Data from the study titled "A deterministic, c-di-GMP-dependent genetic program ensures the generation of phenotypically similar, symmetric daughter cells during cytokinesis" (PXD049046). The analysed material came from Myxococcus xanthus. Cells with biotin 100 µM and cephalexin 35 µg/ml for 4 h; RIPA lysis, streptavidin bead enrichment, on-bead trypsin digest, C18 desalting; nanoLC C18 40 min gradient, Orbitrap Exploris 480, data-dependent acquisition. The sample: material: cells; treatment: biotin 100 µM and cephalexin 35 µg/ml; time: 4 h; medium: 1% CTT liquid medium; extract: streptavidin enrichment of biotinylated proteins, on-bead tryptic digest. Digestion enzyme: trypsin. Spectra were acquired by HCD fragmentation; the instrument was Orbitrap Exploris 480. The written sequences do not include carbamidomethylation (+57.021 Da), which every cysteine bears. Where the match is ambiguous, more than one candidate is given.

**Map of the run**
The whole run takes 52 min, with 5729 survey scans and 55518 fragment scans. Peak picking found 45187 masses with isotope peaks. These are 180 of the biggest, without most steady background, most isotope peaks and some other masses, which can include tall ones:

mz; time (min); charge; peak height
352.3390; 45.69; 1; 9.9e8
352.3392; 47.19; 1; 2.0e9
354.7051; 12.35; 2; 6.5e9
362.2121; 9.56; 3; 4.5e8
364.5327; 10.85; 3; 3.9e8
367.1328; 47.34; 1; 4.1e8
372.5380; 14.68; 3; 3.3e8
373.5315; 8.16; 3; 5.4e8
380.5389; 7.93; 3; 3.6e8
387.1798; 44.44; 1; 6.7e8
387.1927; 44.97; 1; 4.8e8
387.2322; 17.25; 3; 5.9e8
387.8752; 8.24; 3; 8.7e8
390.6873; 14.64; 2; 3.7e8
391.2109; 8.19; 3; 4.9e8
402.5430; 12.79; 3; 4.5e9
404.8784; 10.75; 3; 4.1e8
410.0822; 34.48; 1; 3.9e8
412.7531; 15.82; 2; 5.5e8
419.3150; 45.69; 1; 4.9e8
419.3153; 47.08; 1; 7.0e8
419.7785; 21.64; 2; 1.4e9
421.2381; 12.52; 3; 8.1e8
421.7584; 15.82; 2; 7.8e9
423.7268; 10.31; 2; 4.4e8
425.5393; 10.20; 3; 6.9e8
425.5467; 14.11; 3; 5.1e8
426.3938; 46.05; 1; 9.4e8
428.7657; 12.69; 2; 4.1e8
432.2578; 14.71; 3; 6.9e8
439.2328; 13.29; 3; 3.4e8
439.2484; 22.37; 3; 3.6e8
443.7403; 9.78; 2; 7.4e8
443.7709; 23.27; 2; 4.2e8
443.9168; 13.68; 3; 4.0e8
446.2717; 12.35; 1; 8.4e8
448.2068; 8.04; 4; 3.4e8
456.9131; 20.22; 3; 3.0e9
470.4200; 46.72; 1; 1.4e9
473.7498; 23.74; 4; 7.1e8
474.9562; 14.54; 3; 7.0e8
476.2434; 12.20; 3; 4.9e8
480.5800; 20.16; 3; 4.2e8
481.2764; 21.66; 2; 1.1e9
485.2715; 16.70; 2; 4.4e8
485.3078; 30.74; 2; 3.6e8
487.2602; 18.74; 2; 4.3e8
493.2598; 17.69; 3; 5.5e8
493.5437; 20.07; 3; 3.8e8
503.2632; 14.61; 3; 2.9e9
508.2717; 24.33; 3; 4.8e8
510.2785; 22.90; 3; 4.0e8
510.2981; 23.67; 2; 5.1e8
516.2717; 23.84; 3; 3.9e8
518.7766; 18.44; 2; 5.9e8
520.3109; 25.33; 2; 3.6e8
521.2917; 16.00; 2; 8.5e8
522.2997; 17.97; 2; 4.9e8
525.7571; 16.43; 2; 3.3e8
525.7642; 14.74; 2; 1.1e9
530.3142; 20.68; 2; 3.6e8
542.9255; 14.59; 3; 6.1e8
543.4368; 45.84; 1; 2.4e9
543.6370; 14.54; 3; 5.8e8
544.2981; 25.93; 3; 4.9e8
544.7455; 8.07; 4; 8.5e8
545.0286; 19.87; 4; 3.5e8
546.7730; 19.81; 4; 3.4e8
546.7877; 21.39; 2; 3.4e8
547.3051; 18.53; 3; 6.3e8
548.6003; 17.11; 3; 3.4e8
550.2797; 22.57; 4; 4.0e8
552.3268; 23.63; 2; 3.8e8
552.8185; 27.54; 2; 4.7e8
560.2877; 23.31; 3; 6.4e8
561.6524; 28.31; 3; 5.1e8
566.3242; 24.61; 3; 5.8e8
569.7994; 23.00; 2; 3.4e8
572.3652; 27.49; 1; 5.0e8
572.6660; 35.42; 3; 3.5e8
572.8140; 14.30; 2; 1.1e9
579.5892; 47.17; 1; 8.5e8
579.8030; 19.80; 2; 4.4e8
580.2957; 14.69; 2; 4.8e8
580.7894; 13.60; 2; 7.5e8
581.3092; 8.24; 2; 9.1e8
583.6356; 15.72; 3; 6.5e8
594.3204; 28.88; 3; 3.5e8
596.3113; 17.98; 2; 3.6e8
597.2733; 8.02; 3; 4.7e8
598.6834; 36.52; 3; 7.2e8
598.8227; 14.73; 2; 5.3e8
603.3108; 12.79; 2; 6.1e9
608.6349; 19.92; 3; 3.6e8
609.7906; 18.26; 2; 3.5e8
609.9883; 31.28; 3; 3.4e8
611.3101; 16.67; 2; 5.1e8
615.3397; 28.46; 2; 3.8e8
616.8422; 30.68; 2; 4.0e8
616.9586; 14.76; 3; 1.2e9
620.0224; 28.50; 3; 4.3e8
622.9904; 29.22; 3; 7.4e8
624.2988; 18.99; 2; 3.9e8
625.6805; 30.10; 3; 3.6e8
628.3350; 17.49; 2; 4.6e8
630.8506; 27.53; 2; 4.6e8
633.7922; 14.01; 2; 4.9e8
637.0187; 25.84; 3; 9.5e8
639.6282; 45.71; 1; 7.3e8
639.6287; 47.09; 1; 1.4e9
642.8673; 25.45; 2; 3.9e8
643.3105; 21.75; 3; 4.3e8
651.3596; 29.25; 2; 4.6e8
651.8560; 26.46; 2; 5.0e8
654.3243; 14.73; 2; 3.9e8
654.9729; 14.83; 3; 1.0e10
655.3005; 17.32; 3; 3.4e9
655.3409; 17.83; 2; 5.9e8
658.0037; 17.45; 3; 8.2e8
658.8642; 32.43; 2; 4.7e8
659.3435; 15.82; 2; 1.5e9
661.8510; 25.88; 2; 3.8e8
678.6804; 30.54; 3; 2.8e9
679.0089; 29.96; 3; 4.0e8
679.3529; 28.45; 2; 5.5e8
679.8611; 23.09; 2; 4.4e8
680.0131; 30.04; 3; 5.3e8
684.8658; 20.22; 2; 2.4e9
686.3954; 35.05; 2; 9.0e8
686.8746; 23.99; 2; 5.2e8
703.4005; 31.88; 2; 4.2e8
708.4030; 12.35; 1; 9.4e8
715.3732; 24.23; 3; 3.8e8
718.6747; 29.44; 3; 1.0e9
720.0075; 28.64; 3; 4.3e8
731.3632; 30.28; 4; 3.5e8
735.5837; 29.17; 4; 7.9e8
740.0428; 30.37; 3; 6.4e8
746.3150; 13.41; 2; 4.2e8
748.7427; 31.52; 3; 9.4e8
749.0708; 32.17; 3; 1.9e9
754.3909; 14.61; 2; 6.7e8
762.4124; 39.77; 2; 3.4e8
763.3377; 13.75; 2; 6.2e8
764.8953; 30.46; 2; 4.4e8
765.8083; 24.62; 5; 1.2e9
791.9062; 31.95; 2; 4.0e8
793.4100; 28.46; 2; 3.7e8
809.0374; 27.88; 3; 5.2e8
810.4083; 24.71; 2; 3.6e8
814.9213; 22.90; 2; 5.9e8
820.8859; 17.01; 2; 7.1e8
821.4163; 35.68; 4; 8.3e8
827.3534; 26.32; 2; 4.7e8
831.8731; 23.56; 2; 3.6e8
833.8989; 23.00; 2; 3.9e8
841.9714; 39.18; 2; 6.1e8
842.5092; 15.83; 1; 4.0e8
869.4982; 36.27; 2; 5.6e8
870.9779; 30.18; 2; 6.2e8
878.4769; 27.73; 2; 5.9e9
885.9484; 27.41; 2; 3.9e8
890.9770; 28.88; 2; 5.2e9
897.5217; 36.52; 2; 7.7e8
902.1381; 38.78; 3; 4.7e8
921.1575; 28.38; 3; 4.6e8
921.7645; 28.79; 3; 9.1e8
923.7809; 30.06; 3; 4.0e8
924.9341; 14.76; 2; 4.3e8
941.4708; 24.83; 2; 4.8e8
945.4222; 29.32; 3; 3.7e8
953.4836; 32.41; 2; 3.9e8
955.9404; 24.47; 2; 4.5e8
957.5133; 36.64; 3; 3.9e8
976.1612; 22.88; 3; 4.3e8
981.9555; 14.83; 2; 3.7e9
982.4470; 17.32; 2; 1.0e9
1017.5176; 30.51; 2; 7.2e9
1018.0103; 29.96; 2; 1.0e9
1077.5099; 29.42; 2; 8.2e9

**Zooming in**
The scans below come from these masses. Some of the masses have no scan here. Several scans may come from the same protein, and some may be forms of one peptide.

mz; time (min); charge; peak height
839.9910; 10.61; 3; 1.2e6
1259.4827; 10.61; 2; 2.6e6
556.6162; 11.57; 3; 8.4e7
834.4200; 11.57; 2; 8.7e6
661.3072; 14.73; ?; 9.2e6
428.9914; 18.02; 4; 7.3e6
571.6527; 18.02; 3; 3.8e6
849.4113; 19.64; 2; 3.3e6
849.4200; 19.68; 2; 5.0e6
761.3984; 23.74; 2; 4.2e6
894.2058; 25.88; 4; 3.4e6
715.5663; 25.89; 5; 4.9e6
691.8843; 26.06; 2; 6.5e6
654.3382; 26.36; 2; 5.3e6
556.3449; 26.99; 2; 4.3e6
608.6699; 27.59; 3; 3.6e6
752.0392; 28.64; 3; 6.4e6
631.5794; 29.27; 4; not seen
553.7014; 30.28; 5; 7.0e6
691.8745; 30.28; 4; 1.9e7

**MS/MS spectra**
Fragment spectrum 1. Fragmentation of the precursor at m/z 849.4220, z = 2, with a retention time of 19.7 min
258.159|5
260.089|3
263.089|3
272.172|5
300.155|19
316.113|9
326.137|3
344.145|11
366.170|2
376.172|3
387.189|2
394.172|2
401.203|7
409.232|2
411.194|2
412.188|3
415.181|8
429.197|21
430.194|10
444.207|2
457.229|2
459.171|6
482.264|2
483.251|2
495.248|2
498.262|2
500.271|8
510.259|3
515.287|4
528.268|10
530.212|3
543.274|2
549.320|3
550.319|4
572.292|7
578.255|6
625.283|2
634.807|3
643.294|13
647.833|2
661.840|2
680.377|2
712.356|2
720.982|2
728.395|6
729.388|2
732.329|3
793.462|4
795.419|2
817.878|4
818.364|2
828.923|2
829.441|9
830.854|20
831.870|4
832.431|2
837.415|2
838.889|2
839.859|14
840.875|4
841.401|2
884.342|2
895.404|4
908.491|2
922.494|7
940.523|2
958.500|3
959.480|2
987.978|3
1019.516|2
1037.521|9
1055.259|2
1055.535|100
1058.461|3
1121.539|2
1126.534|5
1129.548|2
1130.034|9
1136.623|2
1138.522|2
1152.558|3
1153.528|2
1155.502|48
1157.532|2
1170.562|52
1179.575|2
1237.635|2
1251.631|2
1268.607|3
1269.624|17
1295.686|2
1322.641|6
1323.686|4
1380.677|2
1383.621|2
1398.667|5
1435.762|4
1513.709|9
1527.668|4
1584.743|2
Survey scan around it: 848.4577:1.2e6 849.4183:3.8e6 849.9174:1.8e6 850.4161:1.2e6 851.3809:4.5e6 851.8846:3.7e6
Peptide call: LADEVDPETRPVLED
Confidence: 90%
Source protein: Small ribosomal subunit protein bS6 (rpsF, Q1D291)
Ions assigned: y2 = 263.089, y3 = 376.172, y5 = 572.292, y6 = 728.395, y7 = 829.441, y8 = 958.500, y9 = 1055.535, y10 = 1170.562, y11 = 1269.624, y12 = 1398.667, y13 = 1513.709, y14 = 1584.743, b3 = 300.155, b4 = 429.197, b5 = 528.268, b6 = 643.294, b10 = 1126.534, b12 = 1322.641, b12^2 = 661.840, b13 = 1435.762, y4-H2O = 457.229, y9-H2O = 1037.521, y10-H2O = 1152.558, y10-NH3 = 1153.528, y11-H2O = 1251.631, y12-H2O = 1380.677, b4-H2O = 411.194, b5-H2O = 510.259, b6-H2O = 625.283, a4 = 401.203, a5 = 500.271, ADE internal = 316.113, DEV-H2O internal = 326.137, DEV internal = 344.145, ADEV internal = 415.181, DEVD internal = 459.171, PETRPV internal = 680.377

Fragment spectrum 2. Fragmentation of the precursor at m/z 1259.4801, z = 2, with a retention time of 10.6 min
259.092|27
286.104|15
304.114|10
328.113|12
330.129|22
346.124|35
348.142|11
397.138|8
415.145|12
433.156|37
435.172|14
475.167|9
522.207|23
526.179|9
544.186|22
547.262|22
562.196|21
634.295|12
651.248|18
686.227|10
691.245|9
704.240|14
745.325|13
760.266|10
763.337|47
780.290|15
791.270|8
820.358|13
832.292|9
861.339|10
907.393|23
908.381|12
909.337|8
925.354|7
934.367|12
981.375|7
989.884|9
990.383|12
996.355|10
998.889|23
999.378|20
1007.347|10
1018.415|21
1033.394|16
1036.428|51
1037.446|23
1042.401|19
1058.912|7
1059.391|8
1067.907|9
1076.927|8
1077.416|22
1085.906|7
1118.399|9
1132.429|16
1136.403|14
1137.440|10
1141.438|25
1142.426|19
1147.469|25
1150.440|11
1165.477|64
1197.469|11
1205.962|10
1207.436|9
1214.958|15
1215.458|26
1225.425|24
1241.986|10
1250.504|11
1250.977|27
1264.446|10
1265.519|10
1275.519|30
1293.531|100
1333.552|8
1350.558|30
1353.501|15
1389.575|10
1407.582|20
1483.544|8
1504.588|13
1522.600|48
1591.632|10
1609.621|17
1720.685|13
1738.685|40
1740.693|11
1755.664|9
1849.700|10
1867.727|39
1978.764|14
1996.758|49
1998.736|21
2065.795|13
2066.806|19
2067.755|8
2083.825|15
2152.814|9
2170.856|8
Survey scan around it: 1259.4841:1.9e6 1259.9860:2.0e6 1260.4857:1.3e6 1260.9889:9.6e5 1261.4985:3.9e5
Peptide call: EGGFRSEGSEEQGGDSEEESSEEA
Confidence: 99%
Source protein: Small ribosomal subunit protein bS6 (rpsF, Q1D291)
Ions assigned: y3 = 348.142, y4 = 435.172, y5 = 522.207, y6 = 651.248, y7 = 780.290, y8 = 909.337, y9 = 996.355, y12 = 1225.425, y13 = 1353.501, b5 = 547.262, b6 = 634.295, b7 = 763.337, b8 = 820.358, b9 = 907.393, b10 = 1036.428, b11 = 1165.477, b12 = 1293.531, b13 = 1350.558, b14 = 1407.582, b15 = 1522.600, b16 = 1609.621, b17 = 1738.685, b18 = 1867.727, b18^2 = 934.367, b19 = 1996.758, b19^2 = 998.889, b20 = 2083.825, b20^2 = 1042.401, b21 = 2170.856, b21^2 = 1085.906, b22^2 = 1150.440, b23^2 = 1214.958, y3-H2O = 330.129, y12-H2O = 1207.436, b7-H2O = 745.325, b10-H2O = 1018.415, b11-H2O = 1147.469, b12-H2O = 1275.519, b13-NH3 = 1333.552, b14-H2O = 1389.575, b15-H2O = 1504.588, b16-H2O = 1591.632, b17-H2O = 1720.685, b17-NH3^2 = 861.339, b18-H2O = 1849.700, b18-H2O^2 = 925.354, b19-H2O = 1978.764, b19-H2O^2 = 989.884, b19-NH3^2 = 990.383, b20-H2O = 2065.795, b20-H2O^2 = 1033.394, b21-H2O = 2152.814, b21-H2O^2 = 1076.927, b21-NH3^2 = 1077.416, b22-H2O^2 = 1141.438, b23-H2O^2 = 1205.962, parent-NH3^2 = 1250.977, EE internal = 259.092, ESS-H2O internal = 286.104, ESS internal = 304.114, SEE-H2O internal = 328.113, SEE internal = 346.124, EESS internal = 433.156, SEEE internal = 475.167, b23^2 isotope = 1215.458, b20-H2O isotope = 2066.806

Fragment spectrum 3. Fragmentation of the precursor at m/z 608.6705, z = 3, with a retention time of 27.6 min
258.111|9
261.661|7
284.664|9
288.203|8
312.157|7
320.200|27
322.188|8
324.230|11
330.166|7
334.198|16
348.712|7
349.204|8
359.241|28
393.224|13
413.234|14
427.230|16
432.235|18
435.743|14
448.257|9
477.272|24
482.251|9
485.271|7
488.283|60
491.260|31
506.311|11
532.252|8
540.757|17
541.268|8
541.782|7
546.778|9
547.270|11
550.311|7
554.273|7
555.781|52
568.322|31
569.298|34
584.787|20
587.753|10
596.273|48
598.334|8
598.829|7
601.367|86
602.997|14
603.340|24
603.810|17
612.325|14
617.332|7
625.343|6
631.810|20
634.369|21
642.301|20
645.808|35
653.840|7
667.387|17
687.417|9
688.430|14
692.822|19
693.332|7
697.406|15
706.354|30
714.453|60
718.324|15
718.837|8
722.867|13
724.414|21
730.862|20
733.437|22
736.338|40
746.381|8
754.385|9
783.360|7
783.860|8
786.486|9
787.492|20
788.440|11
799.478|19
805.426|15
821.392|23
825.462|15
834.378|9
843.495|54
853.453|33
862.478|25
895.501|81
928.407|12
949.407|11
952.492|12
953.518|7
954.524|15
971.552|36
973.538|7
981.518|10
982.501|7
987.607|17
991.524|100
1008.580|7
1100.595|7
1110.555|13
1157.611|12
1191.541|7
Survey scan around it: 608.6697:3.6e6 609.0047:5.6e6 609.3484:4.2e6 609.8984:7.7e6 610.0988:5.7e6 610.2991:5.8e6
Peptide call: RKPADVGEQELLEALR
Confidence: 99%
Source protein: Mutant NtrC-like activator (Q6VMS9)
Ions assigned: y2 = 288.203, y3 = 359.241, y4 = 488.283, y5 = 601.367, y6 = 714.453, y7 = 843.495, y8 = 971.552, y9 = 1100.595, y10 = 1157.611, b5 = 568.322, b5^2 = 284.664, b6 = 667.387, b6^2 = 334.198, b7 = 724.414, b8 = 853.453, b8^2 = 427.230, b9 = 981.518, b9^2 = 491.260, b10 = 1110.555, b10^2 = 555.781, b11^2 = 612.325, y8-NH3 = 954.524, y8-H2O^2 = 477.272, b5-H2O = 550.311, b9-H2O^2 = 482.251, b10-H2O^2 = 546.778, b10-NH3^2 = 547.270, b11-NH3^2 = 603.810, a8 = 825.462, a9 = 953.518, parent-NH3^3 = 602.997
Probably co-isolated: LIEEVQLAFR [z=2] - y2 = 322.188, y3 = 393.224, y4 = 506.311, y5 = 634.369, y6 = 733.437, y7 = 862.478, y8 = 991.524

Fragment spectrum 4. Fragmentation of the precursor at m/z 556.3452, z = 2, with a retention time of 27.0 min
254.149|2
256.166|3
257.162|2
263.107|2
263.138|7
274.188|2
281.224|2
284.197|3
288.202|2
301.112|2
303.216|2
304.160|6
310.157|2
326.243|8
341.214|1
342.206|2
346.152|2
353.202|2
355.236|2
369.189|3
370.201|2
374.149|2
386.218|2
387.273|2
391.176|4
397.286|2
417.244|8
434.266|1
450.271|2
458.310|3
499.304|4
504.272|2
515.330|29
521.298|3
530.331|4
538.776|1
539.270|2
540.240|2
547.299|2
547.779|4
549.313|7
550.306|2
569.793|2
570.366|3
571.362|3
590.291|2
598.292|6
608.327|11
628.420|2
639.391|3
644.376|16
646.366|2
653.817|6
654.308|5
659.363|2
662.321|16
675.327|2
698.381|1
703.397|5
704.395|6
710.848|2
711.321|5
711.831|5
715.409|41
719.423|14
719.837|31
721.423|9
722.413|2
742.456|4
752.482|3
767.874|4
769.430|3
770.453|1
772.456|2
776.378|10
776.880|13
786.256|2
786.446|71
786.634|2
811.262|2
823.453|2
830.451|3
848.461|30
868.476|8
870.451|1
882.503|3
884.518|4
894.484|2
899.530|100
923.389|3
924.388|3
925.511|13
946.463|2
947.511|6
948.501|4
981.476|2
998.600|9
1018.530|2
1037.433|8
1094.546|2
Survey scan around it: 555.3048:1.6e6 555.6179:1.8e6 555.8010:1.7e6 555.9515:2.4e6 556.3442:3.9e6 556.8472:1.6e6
Peptide call: IVIAANLLRE
Confidence: 99%
Source protein: Cyclohexane-1-carbonyl-CoA dehydrogenase (HNV28_00905, A0A7Y4HH87)
Ions assigned: y2 = 304.160, y3 = 417.244, y4 = 530.331, y5 = 644.376, y6 = 715.409, y7 = 786.446, y8 = 899.530, y8^2 = 450.271, y9 = 998.600, b3 = 326.243, b4 = 397.286, y6-NH3 = 698.381, y7-NH3 = 769.430, y8-NH3 = 882.503, IAA internal = 256.166, VIA internal = 284.197, VIAA internal = 355.236

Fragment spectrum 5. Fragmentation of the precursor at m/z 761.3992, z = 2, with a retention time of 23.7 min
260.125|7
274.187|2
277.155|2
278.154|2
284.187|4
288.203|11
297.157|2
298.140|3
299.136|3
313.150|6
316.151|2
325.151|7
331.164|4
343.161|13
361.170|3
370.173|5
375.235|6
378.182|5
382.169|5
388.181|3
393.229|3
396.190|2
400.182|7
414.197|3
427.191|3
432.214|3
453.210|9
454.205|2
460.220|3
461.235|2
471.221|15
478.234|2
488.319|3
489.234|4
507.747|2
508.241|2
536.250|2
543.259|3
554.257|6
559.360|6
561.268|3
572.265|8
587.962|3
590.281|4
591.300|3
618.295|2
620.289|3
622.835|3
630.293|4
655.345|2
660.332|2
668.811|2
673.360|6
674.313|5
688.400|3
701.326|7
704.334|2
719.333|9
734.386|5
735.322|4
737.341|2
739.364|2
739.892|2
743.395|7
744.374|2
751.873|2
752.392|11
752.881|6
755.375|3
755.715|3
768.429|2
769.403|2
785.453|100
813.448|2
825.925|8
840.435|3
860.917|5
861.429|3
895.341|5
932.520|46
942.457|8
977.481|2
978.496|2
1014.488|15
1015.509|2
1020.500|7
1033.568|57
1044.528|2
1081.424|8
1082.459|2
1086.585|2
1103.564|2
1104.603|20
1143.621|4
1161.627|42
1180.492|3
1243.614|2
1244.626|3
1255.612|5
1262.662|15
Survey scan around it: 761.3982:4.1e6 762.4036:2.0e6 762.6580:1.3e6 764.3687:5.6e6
Peptide call: TGTTGATFPEALTVR
Confidence: 99%
Source protein: LTD domain-containing protein (BHS09_19515, A0AAE6KT81)
Ions assigned: y2 = 274.187, y3 = 375.235, y4 = 488.319, y5 = 559.360, y6 = 688.400, y7 = 785.453, y7^2 = 393.229, y8 = 932.520, y9 = 1033.568, y10 = 1104.603, y11 = 1161.627, y12 = 1262.662, b3 = 260.125, b4 = 361.170, b6 = 489.234, b7 = 590.281, b8 = 737.341, y7-NH3 = 768.429, y10-H2O = 1086.585, y11-H2O = 1143.621, y12-H2O^2 = 622.835, y13-H2O^2 = 673.360, b4-H2O = 343.161, b5-H2O = 400.182, b6-H2O = 471.221, b7-H2O = 572.265, b8-H2O = 719.333, a6 = 461.235, parent-H2O^2 = 752.392, parent-NH3^2 = 752.881, PEA internal = 298.140, TTGA internal = 331.164
Probably co-isolated: MAEMTQPDSIVWCDGSEAEK [z=3] - y6 = 620.289, y8 = 895.341, y9 = 1081.424, y10 = 1180.492

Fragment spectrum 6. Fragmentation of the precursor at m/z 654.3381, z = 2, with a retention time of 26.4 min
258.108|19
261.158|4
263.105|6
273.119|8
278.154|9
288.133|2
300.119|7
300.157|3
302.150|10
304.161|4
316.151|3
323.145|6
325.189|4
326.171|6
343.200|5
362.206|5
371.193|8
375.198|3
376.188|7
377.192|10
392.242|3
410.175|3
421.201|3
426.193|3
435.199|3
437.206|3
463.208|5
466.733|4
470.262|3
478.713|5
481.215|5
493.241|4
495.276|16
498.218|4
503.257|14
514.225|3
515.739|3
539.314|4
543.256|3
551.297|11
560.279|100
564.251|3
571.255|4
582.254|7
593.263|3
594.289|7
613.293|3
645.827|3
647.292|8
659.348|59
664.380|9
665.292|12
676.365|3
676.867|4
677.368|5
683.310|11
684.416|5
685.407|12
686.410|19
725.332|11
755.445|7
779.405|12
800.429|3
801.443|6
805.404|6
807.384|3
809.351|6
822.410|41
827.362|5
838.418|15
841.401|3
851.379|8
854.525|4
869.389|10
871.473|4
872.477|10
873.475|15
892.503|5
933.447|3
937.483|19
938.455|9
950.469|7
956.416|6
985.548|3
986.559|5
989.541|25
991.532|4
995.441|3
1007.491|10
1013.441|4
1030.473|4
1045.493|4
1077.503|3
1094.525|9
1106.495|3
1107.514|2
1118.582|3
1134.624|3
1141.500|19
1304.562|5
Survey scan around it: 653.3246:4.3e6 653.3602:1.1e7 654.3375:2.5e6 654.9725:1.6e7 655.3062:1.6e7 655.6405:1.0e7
Peptide call: ADAIVLMTMTNK
Confidence: 90%
Source protein: Cyclohexane-1-carbonyl-CoA dehydrogenase (HNV28_00905, A0A7Y4HH87)
Ions assigned: y2 = 261.158, y3 = 362.206, y4 = 493.241, y5 = 594.289, y6 = 725.332, y7 = 838.418, y8 = 937.483, b3 = 258.108, b4 = 371.193, b5 = 470.262, a4 = 343.200, parent-NH3^2 = 645.827
Probably co-isolated: NAHSATTWSGQYVGGAEAR [z=3] - b3 = 323.145, y3 = 375.198, b4 = 410.175, b5 = 481.215, y5 = 503.257, y6 = 560.279, y7 = 659.348, b7 = 683.310, y8 = 822.410, b8 = 869.389, y9 = 950.469, b9 = 956.416, y10 = 1007.491, b10 = 1013.441, y11 = 1094.525, b11 = 1141.500, b12 = 1304.562

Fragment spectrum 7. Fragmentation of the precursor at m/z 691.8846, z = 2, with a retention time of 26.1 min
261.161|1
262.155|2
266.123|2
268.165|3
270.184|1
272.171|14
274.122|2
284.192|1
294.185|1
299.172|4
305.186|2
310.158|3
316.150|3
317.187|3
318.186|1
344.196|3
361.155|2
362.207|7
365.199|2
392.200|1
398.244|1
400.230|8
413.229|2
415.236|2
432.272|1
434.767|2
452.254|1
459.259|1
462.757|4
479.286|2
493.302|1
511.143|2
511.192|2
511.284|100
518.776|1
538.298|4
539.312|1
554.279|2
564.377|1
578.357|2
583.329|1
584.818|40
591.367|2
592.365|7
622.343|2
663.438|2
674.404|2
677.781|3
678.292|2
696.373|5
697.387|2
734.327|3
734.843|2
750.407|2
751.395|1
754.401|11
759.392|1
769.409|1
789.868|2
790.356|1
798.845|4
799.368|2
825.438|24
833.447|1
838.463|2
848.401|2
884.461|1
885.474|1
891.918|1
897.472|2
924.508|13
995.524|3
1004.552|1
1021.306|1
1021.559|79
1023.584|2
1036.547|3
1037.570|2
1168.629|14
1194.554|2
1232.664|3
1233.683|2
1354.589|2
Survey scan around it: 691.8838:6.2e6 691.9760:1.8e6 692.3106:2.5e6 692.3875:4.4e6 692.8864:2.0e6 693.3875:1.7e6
Peptide call: TLFPVAK(bio)QPR
Confidence: 90%
Source protein: Small ribosomal subunit protein bS6 (rpsF, Q1D291)
Ions assigned: y2 = 272.171, y3 = 400.230, y4 = 754.401, y5 = 825.438, y6 = 924.508, y6^2 = 462.757, y7 = 1021.559, y7^2 = 511.284, y8 = 1168.629, y8^2 = 584.818, b3 = 362.207, b4 = 459.259, b3-H2O = 344.196, LF internal = 261.161, PVA internal = 268.165, FPVA internal = 415.236

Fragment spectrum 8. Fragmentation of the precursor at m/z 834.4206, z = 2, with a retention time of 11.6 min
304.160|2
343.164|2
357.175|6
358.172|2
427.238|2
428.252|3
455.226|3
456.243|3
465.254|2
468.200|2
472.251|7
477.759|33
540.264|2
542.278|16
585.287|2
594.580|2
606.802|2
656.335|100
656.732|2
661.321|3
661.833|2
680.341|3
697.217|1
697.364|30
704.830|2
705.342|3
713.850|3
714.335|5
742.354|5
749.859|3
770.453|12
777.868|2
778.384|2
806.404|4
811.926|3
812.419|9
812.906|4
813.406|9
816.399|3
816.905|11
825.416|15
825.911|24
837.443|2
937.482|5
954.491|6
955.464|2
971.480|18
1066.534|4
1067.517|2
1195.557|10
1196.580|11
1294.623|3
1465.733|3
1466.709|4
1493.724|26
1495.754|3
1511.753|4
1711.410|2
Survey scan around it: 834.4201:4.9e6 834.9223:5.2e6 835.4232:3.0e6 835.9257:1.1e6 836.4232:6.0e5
Peptide call: LAGDVEETRPGAPAER
Confidence: 99%
Source protein: Small ribosomal subunit protein bS6 (rpsF, Q1D291)
Ions assigned: y2 = 304.160, y4 = 472.251, y7 = 697.364, y8^2 = 427.238, y9^2 = 477.759, y10^2 = 542.278, y11^2 = 606.802, y12^2 = 656.335, y13^2 = 713.850, y14^2 = 742.354, y15^2 = 777.868, b4 = 357.175, b5 = 456.243, b6 = 585.287, b7 = 714.335, b9 = 971.480, b12 = 1196.580, b15 = 1493.724, y3-NH3 = 358.172, y4-NH3 = 455.226, y7-NH3 = 680.341, y9-NH3 = 937.482, y10-NH3 = 1066.534, y11-NH3 = 1195.557, y12-NH3 = 1294.623, y13-NH3^2 = 705.342, y14-NH3 = 1466.709, a5 = 428.252, a15 = 1465.733, parent-H2O^2 = 825.416, parent-NH3^2 = 825.911, AGDV internal = 343.164

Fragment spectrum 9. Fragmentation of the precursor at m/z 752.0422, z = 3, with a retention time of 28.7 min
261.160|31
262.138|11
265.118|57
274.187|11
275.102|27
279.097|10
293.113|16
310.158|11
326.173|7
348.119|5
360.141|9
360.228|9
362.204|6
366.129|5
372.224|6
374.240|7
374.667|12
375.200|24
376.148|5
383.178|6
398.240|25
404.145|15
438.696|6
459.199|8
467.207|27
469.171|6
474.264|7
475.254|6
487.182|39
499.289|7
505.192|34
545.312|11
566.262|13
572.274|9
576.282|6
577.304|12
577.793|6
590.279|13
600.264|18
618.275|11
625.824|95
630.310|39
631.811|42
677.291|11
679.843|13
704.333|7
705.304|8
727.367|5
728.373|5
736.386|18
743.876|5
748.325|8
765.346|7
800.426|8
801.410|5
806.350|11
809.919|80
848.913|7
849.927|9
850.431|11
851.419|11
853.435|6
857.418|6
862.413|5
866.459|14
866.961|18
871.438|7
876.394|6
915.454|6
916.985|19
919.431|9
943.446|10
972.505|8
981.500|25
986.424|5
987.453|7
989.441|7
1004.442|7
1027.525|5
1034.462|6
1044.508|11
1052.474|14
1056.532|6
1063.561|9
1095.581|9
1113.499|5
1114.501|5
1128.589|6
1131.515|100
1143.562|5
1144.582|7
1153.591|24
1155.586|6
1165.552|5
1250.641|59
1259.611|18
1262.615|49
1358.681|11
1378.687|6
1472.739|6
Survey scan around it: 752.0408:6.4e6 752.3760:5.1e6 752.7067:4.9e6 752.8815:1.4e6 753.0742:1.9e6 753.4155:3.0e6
Peptide call: EYETIFLVKPDLTDDNVDK
Confidence: 99%
Source protein: Small ribosomal subunit protein bS6 (rpsF, Q1D291)
Ions assigned: y2 = 262.138, y4 = 475.254, y5 = 590.279, y6 = 705.304, y7 = 806.350, y8 = 919.431, y9 = 1034.462, y10 = 1131.515, y10^2 = 566.262, y11 = 1259.611, y11^2 = 630.310, y12 = 1358.681, y12^2 = 679.843, y13^2 = 736.386, y14^2 = 809.919, y15^2 = 866.459, y16^2 = 916.985, y17^2 = 981.500, b2 = 293.113, y10-H2O = 1113.499, y14-NH3^2 = 801.410, y17-H2O^2 = 972.505, b2-H2O = 275.102, b3-H2O = 404.145, b4-H2O = 505.192, b5-H2O = 618.275, b6-H2O = 765.346, a2 = 265.118, IF internal = 261.160, PDL internal = 326.173, FLV internal = 360.228, TIF internal = 362.204, IFL internal = 374.240, y15^2 isotope = 866.961, y10-H2O isotope = 1114.501
Probably co-isolated: M(ox)QSSLNAQGAPPLSEEYLFR [z=3] - b6 = 677.291, b7 = 748.325, y7 = 943.446, b10 = 1004.442, y8 = 1056.532, y9 = 1153.591, y10 = 1250.641

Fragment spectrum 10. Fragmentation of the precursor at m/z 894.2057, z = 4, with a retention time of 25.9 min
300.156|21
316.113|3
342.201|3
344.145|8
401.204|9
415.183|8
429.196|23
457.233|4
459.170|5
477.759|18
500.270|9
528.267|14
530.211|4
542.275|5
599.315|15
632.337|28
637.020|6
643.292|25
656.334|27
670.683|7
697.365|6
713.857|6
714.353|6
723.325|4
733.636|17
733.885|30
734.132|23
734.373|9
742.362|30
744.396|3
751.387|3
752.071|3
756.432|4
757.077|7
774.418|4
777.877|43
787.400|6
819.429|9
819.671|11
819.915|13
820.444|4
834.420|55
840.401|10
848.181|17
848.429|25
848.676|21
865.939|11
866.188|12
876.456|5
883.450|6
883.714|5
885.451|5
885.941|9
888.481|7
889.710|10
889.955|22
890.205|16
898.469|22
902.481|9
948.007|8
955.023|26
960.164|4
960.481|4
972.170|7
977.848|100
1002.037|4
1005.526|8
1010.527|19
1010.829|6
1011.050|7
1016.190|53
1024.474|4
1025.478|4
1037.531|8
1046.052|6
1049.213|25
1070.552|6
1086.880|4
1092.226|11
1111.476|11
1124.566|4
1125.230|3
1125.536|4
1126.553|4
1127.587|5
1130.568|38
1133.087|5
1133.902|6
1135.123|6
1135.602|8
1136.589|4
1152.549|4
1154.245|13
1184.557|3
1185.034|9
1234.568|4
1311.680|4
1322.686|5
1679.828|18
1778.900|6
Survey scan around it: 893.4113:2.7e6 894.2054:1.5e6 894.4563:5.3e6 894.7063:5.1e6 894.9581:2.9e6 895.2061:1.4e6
Against scan 1, the neutral mass is about 1875.96 Da heavier. Recurring here: scan 1's b3, b4, b5, b6 and b10.
Peptide call: LADEVDPETRPVLEDVKLAGDVEETRPGAPAER
Confidence: 99%
Source protein: Small ribosomal subunit protein bS6 (rpsF, Q1D291)
Ions assigned: y7 = 697.365, y9^2 = 477.759, y10^2 = 542.275, y12 = 1311.680, y12^2 = 656.334, y13^2 = 713.857, y14^2 = 742.362, y15^2 = 777.877, y16^2 = 834.420, y17^2 = 898.469, y17^3 = 599.315, y18^2 = 948.007, y18^3 = 632.337, y19^2 = 1005.526, y19^3 = 670.683, y21^3 = 751.387, y25^3 = 902.481, y27^3 = 977.848, y28^3 = 1016.190, y29^3 = 1049.213, y30^3 = 1092.226, y31^3 = 1130.568, y31^4 = 848.181, y32^3 = 1154.245, y32^4 = 865.939, b3 = 300.156, b4 = 429.196, b5 = 528.267, b6 = 643.292, b10 = 1126.553, b15 = 1679.828, b15^2 = 840.401, b16 = 1778.900, b16^2 = 889.955, b18^2 = 1010.527, b19^2 = 1046.052, b32^3 = 1133.902, b18-NH3^2 = 1002.037, b19-NH3^2 = 1037.531, a4 = 401.204, a5 = 500.270, parent-H2O^4 = 889.710, ADE internal = 316.113, VLE internal = 342.201, DEV internal = 344.145, ADEV internal = 415.183, VLED internal = 457.233, DEVD internal = 459.170, y13^2 isotope = 714.353, y31^4 isotope = 848.429, y31^4 2nd isotope = 848.676, y32^4 isotope = 866.188

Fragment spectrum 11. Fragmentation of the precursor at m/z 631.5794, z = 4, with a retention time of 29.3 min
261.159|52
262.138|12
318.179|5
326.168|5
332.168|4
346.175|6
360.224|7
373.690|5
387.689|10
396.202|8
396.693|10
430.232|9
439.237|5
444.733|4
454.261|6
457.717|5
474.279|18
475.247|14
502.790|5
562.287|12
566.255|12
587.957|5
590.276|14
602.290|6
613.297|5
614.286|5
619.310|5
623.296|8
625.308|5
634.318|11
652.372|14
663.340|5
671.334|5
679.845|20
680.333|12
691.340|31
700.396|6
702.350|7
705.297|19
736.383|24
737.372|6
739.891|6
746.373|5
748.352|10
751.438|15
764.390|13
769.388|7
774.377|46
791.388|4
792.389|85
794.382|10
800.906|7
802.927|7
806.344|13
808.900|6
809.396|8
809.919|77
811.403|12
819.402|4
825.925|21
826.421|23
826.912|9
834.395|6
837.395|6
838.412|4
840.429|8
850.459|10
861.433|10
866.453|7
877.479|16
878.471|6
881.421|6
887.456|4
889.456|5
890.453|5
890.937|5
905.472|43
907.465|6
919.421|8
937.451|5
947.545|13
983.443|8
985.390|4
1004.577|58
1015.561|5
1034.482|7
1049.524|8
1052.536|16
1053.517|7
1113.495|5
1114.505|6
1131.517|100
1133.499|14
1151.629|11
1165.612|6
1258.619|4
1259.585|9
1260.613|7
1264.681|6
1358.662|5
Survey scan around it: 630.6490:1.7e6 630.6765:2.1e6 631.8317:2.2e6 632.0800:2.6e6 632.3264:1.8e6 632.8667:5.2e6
Against scan 9, this peptide measures about 269.18 Da heavier. Recurring here: scan 9's y10, y10^2, y11, y12, y12^2, y13^2, y14^2 and y15^2. Moved by the same mass: that scan's b2 to 562.287 (b4 here).
Peptide call: LREYETIFLVKPDLTDDNVDK
Confidence: 99%
Source protein: Small ribosomal subunit protein bS6 (rpsF, Q1D291)
Ions assigned: y2 = 262.138, y4 = 475.247, y5 = 590.276, y6 = 705.297, y7 = 806.344, y8 = 919.421, y9 = 1034.482, y10 = 1131.517, y10^2 = 566.255, y11 = 1259.585, y12 = 1358.662, y12^2 = 679.845, y13^2 = 736.383, y14^2 = 809.919, y15^2 = 866.453, b4 = 562.287, b5 = 691.340, b5^2 = 346.175, b6 = 792.389, b6^2 = 396.693, b7 = 905.472, b8 = 1052.536, b9 = 1165.612, b10 = 1264.681, b13^2 = 802.927, y10-H2O = 1113.495, y10-NH3 = 1114.505, y12-NH3^2 = 671.334, y14-H2O^2 = 800.906, b6-H2O = 774.377, b6-H2O^2 = 387.689, b7-H2O = 887.456, b7-NH3^2 = 444.733, b14-H2O^2 = 850.459, a5 = 663.340, a6 = 764.390, IF internal = 261.159, PDL internal = 326.168, FLV internal = 360.224, KPDL internal = 454.261

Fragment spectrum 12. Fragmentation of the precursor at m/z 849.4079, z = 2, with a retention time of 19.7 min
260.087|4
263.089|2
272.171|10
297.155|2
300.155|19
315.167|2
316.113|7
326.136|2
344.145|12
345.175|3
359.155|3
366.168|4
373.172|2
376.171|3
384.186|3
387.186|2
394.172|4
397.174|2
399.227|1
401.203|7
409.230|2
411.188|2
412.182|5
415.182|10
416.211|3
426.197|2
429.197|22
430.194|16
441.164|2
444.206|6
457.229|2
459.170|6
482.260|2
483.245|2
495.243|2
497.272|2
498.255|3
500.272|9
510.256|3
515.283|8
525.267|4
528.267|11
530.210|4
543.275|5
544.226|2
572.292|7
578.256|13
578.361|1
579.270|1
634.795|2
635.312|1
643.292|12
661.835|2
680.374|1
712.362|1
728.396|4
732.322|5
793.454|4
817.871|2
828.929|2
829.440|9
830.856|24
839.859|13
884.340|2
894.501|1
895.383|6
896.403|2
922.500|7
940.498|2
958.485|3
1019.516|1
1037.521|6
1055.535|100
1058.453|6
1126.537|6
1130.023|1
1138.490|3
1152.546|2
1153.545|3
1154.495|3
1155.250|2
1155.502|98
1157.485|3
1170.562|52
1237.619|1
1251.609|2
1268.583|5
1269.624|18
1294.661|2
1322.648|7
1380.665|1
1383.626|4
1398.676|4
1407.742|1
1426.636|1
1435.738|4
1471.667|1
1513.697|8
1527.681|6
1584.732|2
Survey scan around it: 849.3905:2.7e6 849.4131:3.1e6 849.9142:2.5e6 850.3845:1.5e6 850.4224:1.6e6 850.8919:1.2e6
Same precursor as scan 1 and at about the same time. The peaks in common include scan 1's y7, y8, y9, y10, y11, y12, y13 and y14.
Peptide call: LADEVDPETRPVLED
Confidence: 90%
Source protein: Small ribosomal subunit protein bS6 (rpsF, Q1D291)
Ions assigned: y2 = 263.089, y3 = 376.171, y5 = 572.292, y6 = 728.396, y7 = 829.440, y8 = 958.485, y9 = 1055.535, y10 = 1170.562, y11 = 1269.624, y11^2 = 635.312, y12 = 1398.676, y13 = 1513.697, y14 = 1584.732, b3 = 300.155, b4 = 429.197, b5 = 528.267, b6 = 643.292, b10 = 1126.537, b12 = 1322.648, b12^2 = 661.835, b13 = 1435.738, y4-H2O = 457.229, y9-H2O = 1037.521, y10-H2O = 1152.546, y10-NH3 = 1153.545, y11-H2O = 1251.609, y12-H2O = 1380.665, b4-H2O = 411.188, b5-H2O = 510.256, a4 = 401.203, a5 = 500.272, a12 = 1294.661, a13 = 1407.742, ADE internal = 316.113, DEV-H2O internal = 326.136, DEV internal = 344.145, ADEV internal = 415.182, DEVD internal = 459.170, PETRPV internal = 680.374

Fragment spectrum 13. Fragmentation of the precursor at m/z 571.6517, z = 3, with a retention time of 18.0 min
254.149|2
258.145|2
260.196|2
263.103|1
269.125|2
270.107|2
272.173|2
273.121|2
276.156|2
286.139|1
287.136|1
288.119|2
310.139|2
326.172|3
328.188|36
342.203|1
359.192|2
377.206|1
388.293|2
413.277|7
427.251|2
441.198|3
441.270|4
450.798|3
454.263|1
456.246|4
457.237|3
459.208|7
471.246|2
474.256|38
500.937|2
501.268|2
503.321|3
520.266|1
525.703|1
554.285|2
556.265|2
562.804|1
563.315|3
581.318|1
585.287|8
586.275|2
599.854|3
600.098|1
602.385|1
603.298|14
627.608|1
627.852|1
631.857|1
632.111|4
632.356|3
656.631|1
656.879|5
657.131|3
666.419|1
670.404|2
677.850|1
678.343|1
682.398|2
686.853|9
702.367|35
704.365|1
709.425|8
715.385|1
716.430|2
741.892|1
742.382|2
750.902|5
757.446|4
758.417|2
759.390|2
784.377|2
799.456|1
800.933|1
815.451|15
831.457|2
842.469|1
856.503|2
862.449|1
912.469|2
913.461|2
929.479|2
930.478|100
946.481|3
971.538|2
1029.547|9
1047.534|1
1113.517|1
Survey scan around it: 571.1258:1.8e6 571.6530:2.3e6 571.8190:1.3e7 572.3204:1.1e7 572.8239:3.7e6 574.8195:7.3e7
Peptide call: LVKPDLTDDNVDKLK
Confidence: 90%
Source protein: Small ribosomal subunit protein bS6 (rpsF, Q1D291)
Ions assigned: y2 = 260.196, y3 = 388.293, y4 = 503.321, y5 = 602.385, y6 = 716.430, y7 = 831.457, y8 = 946.481, y9 = 1047.534, y12^2 = 686.853, y13^2 = 750.902, y13^3 = 500.937, b6 = 666.419, y12-H2O^2 = 677.850, y12-NH3^2 = 678.343, y13-H2O^2 = 741.892, y13-NH3^2 = 742.382, y13^3 isotope = 501.268

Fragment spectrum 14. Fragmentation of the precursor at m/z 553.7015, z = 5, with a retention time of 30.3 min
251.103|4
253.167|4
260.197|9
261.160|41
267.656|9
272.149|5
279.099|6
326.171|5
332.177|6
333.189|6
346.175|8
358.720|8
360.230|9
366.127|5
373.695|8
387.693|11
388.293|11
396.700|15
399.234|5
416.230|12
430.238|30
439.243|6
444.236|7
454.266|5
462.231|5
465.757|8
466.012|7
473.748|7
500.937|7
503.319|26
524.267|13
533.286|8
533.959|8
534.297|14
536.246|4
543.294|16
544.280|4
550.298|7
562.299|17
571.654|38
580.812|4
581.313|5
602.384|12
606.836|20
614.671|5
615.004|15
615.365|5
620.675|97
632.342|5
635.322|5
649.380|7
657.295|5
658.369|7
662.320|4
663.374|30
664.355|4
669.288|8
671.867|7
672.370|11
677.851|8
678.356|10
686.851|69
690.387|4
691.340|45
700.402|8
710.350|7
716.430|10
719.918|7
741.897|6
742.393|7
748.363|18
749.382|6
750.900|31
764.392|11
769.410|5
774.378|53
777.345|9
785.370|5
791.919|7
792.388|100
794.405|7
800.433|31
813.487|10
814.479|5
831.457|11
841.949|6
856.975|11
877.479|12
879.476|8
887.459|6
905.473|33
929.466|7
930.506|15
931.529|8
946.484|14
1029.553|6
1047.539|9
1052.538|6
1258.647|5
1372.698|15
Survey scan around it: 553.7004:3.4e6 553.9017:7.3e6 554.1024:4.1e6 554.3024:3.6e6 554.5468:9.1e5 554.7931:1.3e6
Against scan 11, this peptide measures about 241.18 Da heavier. Shared peaks include scan 11's b4, b5, b5^2, b6, b6^2, b7 and b8. Moved by the same mass: that scan's y2 to 503.319 (y4 here), y4 to 716.430 (y6 here), y5 to 831.457 (y7 here), y6 to 946.484 (y8 here), y7 to 1047.539 (y9 here).
Peptide call: LREYETIFLVKPDLTDDNVDKLK
Confidence: 99%
Source protein: Small ribosomal subunit protein bS6 (rpsF, Q1D291)
Ions assigned: y2 = 260.197, y3 = 388.293, y4 = 503.319, y5 = 602.384, y6 = 716.430, y6^2 = 358.720, y7 = 831.457, y7^2 = 416.230, y8 = 946.484, y8^2 = 473.748, y9 = 1047.539, y9^2 = 524.267, y10^2 = 580.812, y12 = 1372.698, y12^2 = 686.851, y13^2 = 750.900, y13^3 = 500.937, y14^2 = 800.433, y14^3 = 533.959, y15^2 = 856.975, y15^3 = 571.654, y16^2 = 930.506, y16^3 = 620.675, y17^3 = 658.369, b3 = 399.234, b4 = 562.299, b5 = 691.340, b5^2 = 346.175, b6 = 792.388, b6^2 = 396.700, b7 = 905.473, b8 = 1052.538, y8-NH3 = 929.466, y12-H2O^2 = 677.851, y13-H2O^2 = 741.897, y13-NH3^2 = 742.393, y14-NH3^2 = 791.919, b2-NH3 = 253.167, b6-H2O = 774.378, b6-H2O^2 = 387.693, b7-H2O = 887.459, b7-H2O^2 = 444.236, a6 = 764.392, a7 = 877.479, parent-NH3^5 = 550.298, IF internal = 261.160, PDL internal = 326.171, FLV internal = 360.230, KPDL internal = 454.266, y14^3 isotope = 534.297, y10^2 isotope = 581.313, y12-H2O^2 isotope = 678.356

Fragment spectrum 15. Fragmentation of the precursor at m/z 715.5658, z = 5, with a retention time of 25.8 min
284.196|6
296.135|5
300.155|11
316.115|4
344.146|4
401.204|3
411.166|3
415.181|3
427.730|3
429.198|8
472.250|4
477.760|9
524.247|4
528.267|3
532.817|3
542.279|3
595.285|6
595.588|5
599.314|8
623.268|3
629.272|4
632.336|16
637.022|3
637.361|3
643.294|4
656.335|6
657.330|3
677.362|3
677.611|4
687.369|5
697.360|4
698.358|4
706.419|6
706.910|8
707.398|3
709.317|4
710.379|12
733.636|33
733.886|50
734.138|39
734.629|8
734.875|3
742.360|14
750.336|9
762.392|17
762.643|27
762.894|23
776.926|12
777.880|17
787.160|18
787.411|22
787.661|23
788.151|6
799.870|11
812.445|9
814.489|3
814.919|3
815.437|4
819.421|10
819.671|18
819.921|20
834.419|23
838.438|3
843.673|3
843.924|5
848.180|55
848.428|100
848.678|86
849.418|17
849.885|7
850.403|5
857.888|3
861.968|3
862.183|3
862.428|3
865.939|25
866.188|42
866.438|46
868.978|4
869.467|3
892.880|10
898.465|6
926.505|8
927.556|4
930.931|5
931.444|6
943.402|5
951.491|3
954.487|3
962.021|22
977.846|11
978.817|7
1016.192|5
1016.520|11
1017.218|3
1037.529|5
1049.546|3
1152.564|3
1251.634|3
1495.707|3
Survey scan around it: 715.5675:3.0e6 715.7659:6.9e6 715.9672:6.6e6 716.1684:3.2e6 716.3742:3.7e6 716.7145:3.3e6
Same neutral mass as scan 10, at another charge and at about the same time. Recurring here: scan 10's y14^2, y15^2, y16^2, y17^2, y17^3, y18^3, y27^3 and y28^3.
Peptide call: LADEVDPETRPVLEDVKLAGDVEETRPGAPAER
Confidence: 90%
Source protein: Small ribosomal subunit protein bS6 (rpsF, Q1D291)
Ions assigned: y4 = 472.250, y7 = 697.360, y9^2 = 477.760, y10^2 = 542.279, y12^2 = 656.335, y14^2 = 742.360, y15^2 = 777.880, y16^2 = 834.419, y17^2 = 898.465, y17^3 = 599.314, y18^3 = 632.336, y27^3 = 977.846, y28^3 = 1016.192, b3 = 300.155, b4 = 429.198, b5 = 528.267, b6 = 643.294, b19-NH3^2 = 1037.529, a4 = 401.204, y28^3 isotope = 1016.520
Probably co-isolated: SHADLAPYIDHTLLKPEAR [z=3] - b3 = 296.135, b5 = 524.247, b6 = 595.285, y8 = 927.556

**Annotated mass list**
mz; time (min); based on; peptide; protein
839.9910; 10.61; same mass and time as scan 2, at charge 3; EGGFRSEGSEEQGGDSEEESSEEA; rpsF
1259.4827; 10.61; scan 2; EGGFRSEGSEEQGGDSEEESSEEA; rpsF
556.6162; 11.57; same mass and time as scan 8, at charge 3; LAGDVEETRPGAPAER; rpsF
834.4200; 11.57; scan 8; LAGDVEETRPGAPAER; rpsF
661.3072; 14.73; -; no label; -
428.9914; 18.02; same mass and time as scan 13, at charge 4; LVKPDLTDDNVDKLK; rpsF
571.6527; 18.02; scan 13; LVKPDLTDDNVDKLK; rpsF
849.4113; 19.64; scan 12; LADEVDPETRPVLED; rpsF
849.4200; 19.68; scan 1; LADEVDPETRPVLED; rpsF
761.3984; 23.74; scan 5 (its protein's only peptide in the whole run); TGTTGATFPEALTVR; LTD domain-containing protein (A0AAE6KT81) (rests on one peptide)
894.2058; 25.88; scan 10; LADEVDPETRPVLEDVKLAGDVEETRPGAPAER; rpsF
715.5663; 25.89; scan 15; LADEVDPETRPVLEDVKLAGDVEETRPGAPAER; rpsF
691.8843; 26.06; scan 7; TLFPVAK(bio)QPR; rpsF
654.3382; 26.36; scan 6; ADAIVLMTMTNK; Cyclohexane-1-carbonyl-CoA dehydrogenase (A0A7Y4HH87)
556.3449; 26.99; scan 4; IVIAANLLRE; Cyclohexane-1-carbonyl-CoA dehydrogenase (A0A7Y4HH87)
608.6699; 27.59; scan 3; RKPADVGEQELLEALR; Mutant NtrC-like activator (Q6VMS9)
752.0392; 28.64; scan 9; EYETIFLVKPDLTDDNVDK; rpsF
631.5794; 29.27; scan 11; LREYETIFLVKPDLTDDNVDK; rpsF
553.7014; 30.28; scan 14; LREYETIFLVKPDLTDDNVDKLK; rpsF
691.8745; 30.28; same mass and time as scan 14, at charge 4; LREYETIFLVKPDLTDDNVDKLK; rpsF

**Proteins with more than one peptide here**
- Scans 1, 2, 7, 8, 9, 10, 11, 12, 13, 14 and 15: 9 peptides of Small ribosomal subunit protein bS6 (rpsF, Q1D291). These scans cover residues 10-32, 57-66 and 102-158 of its 158 residues.
- Scans 4 and 6: 2 peptides of Cyclohexane-1-carbonyl-CoA dehydrogenase (HNV28_00905, A0A7Y4HH87). These scans cover residues 163-174 and 371-380 of its 380 residues.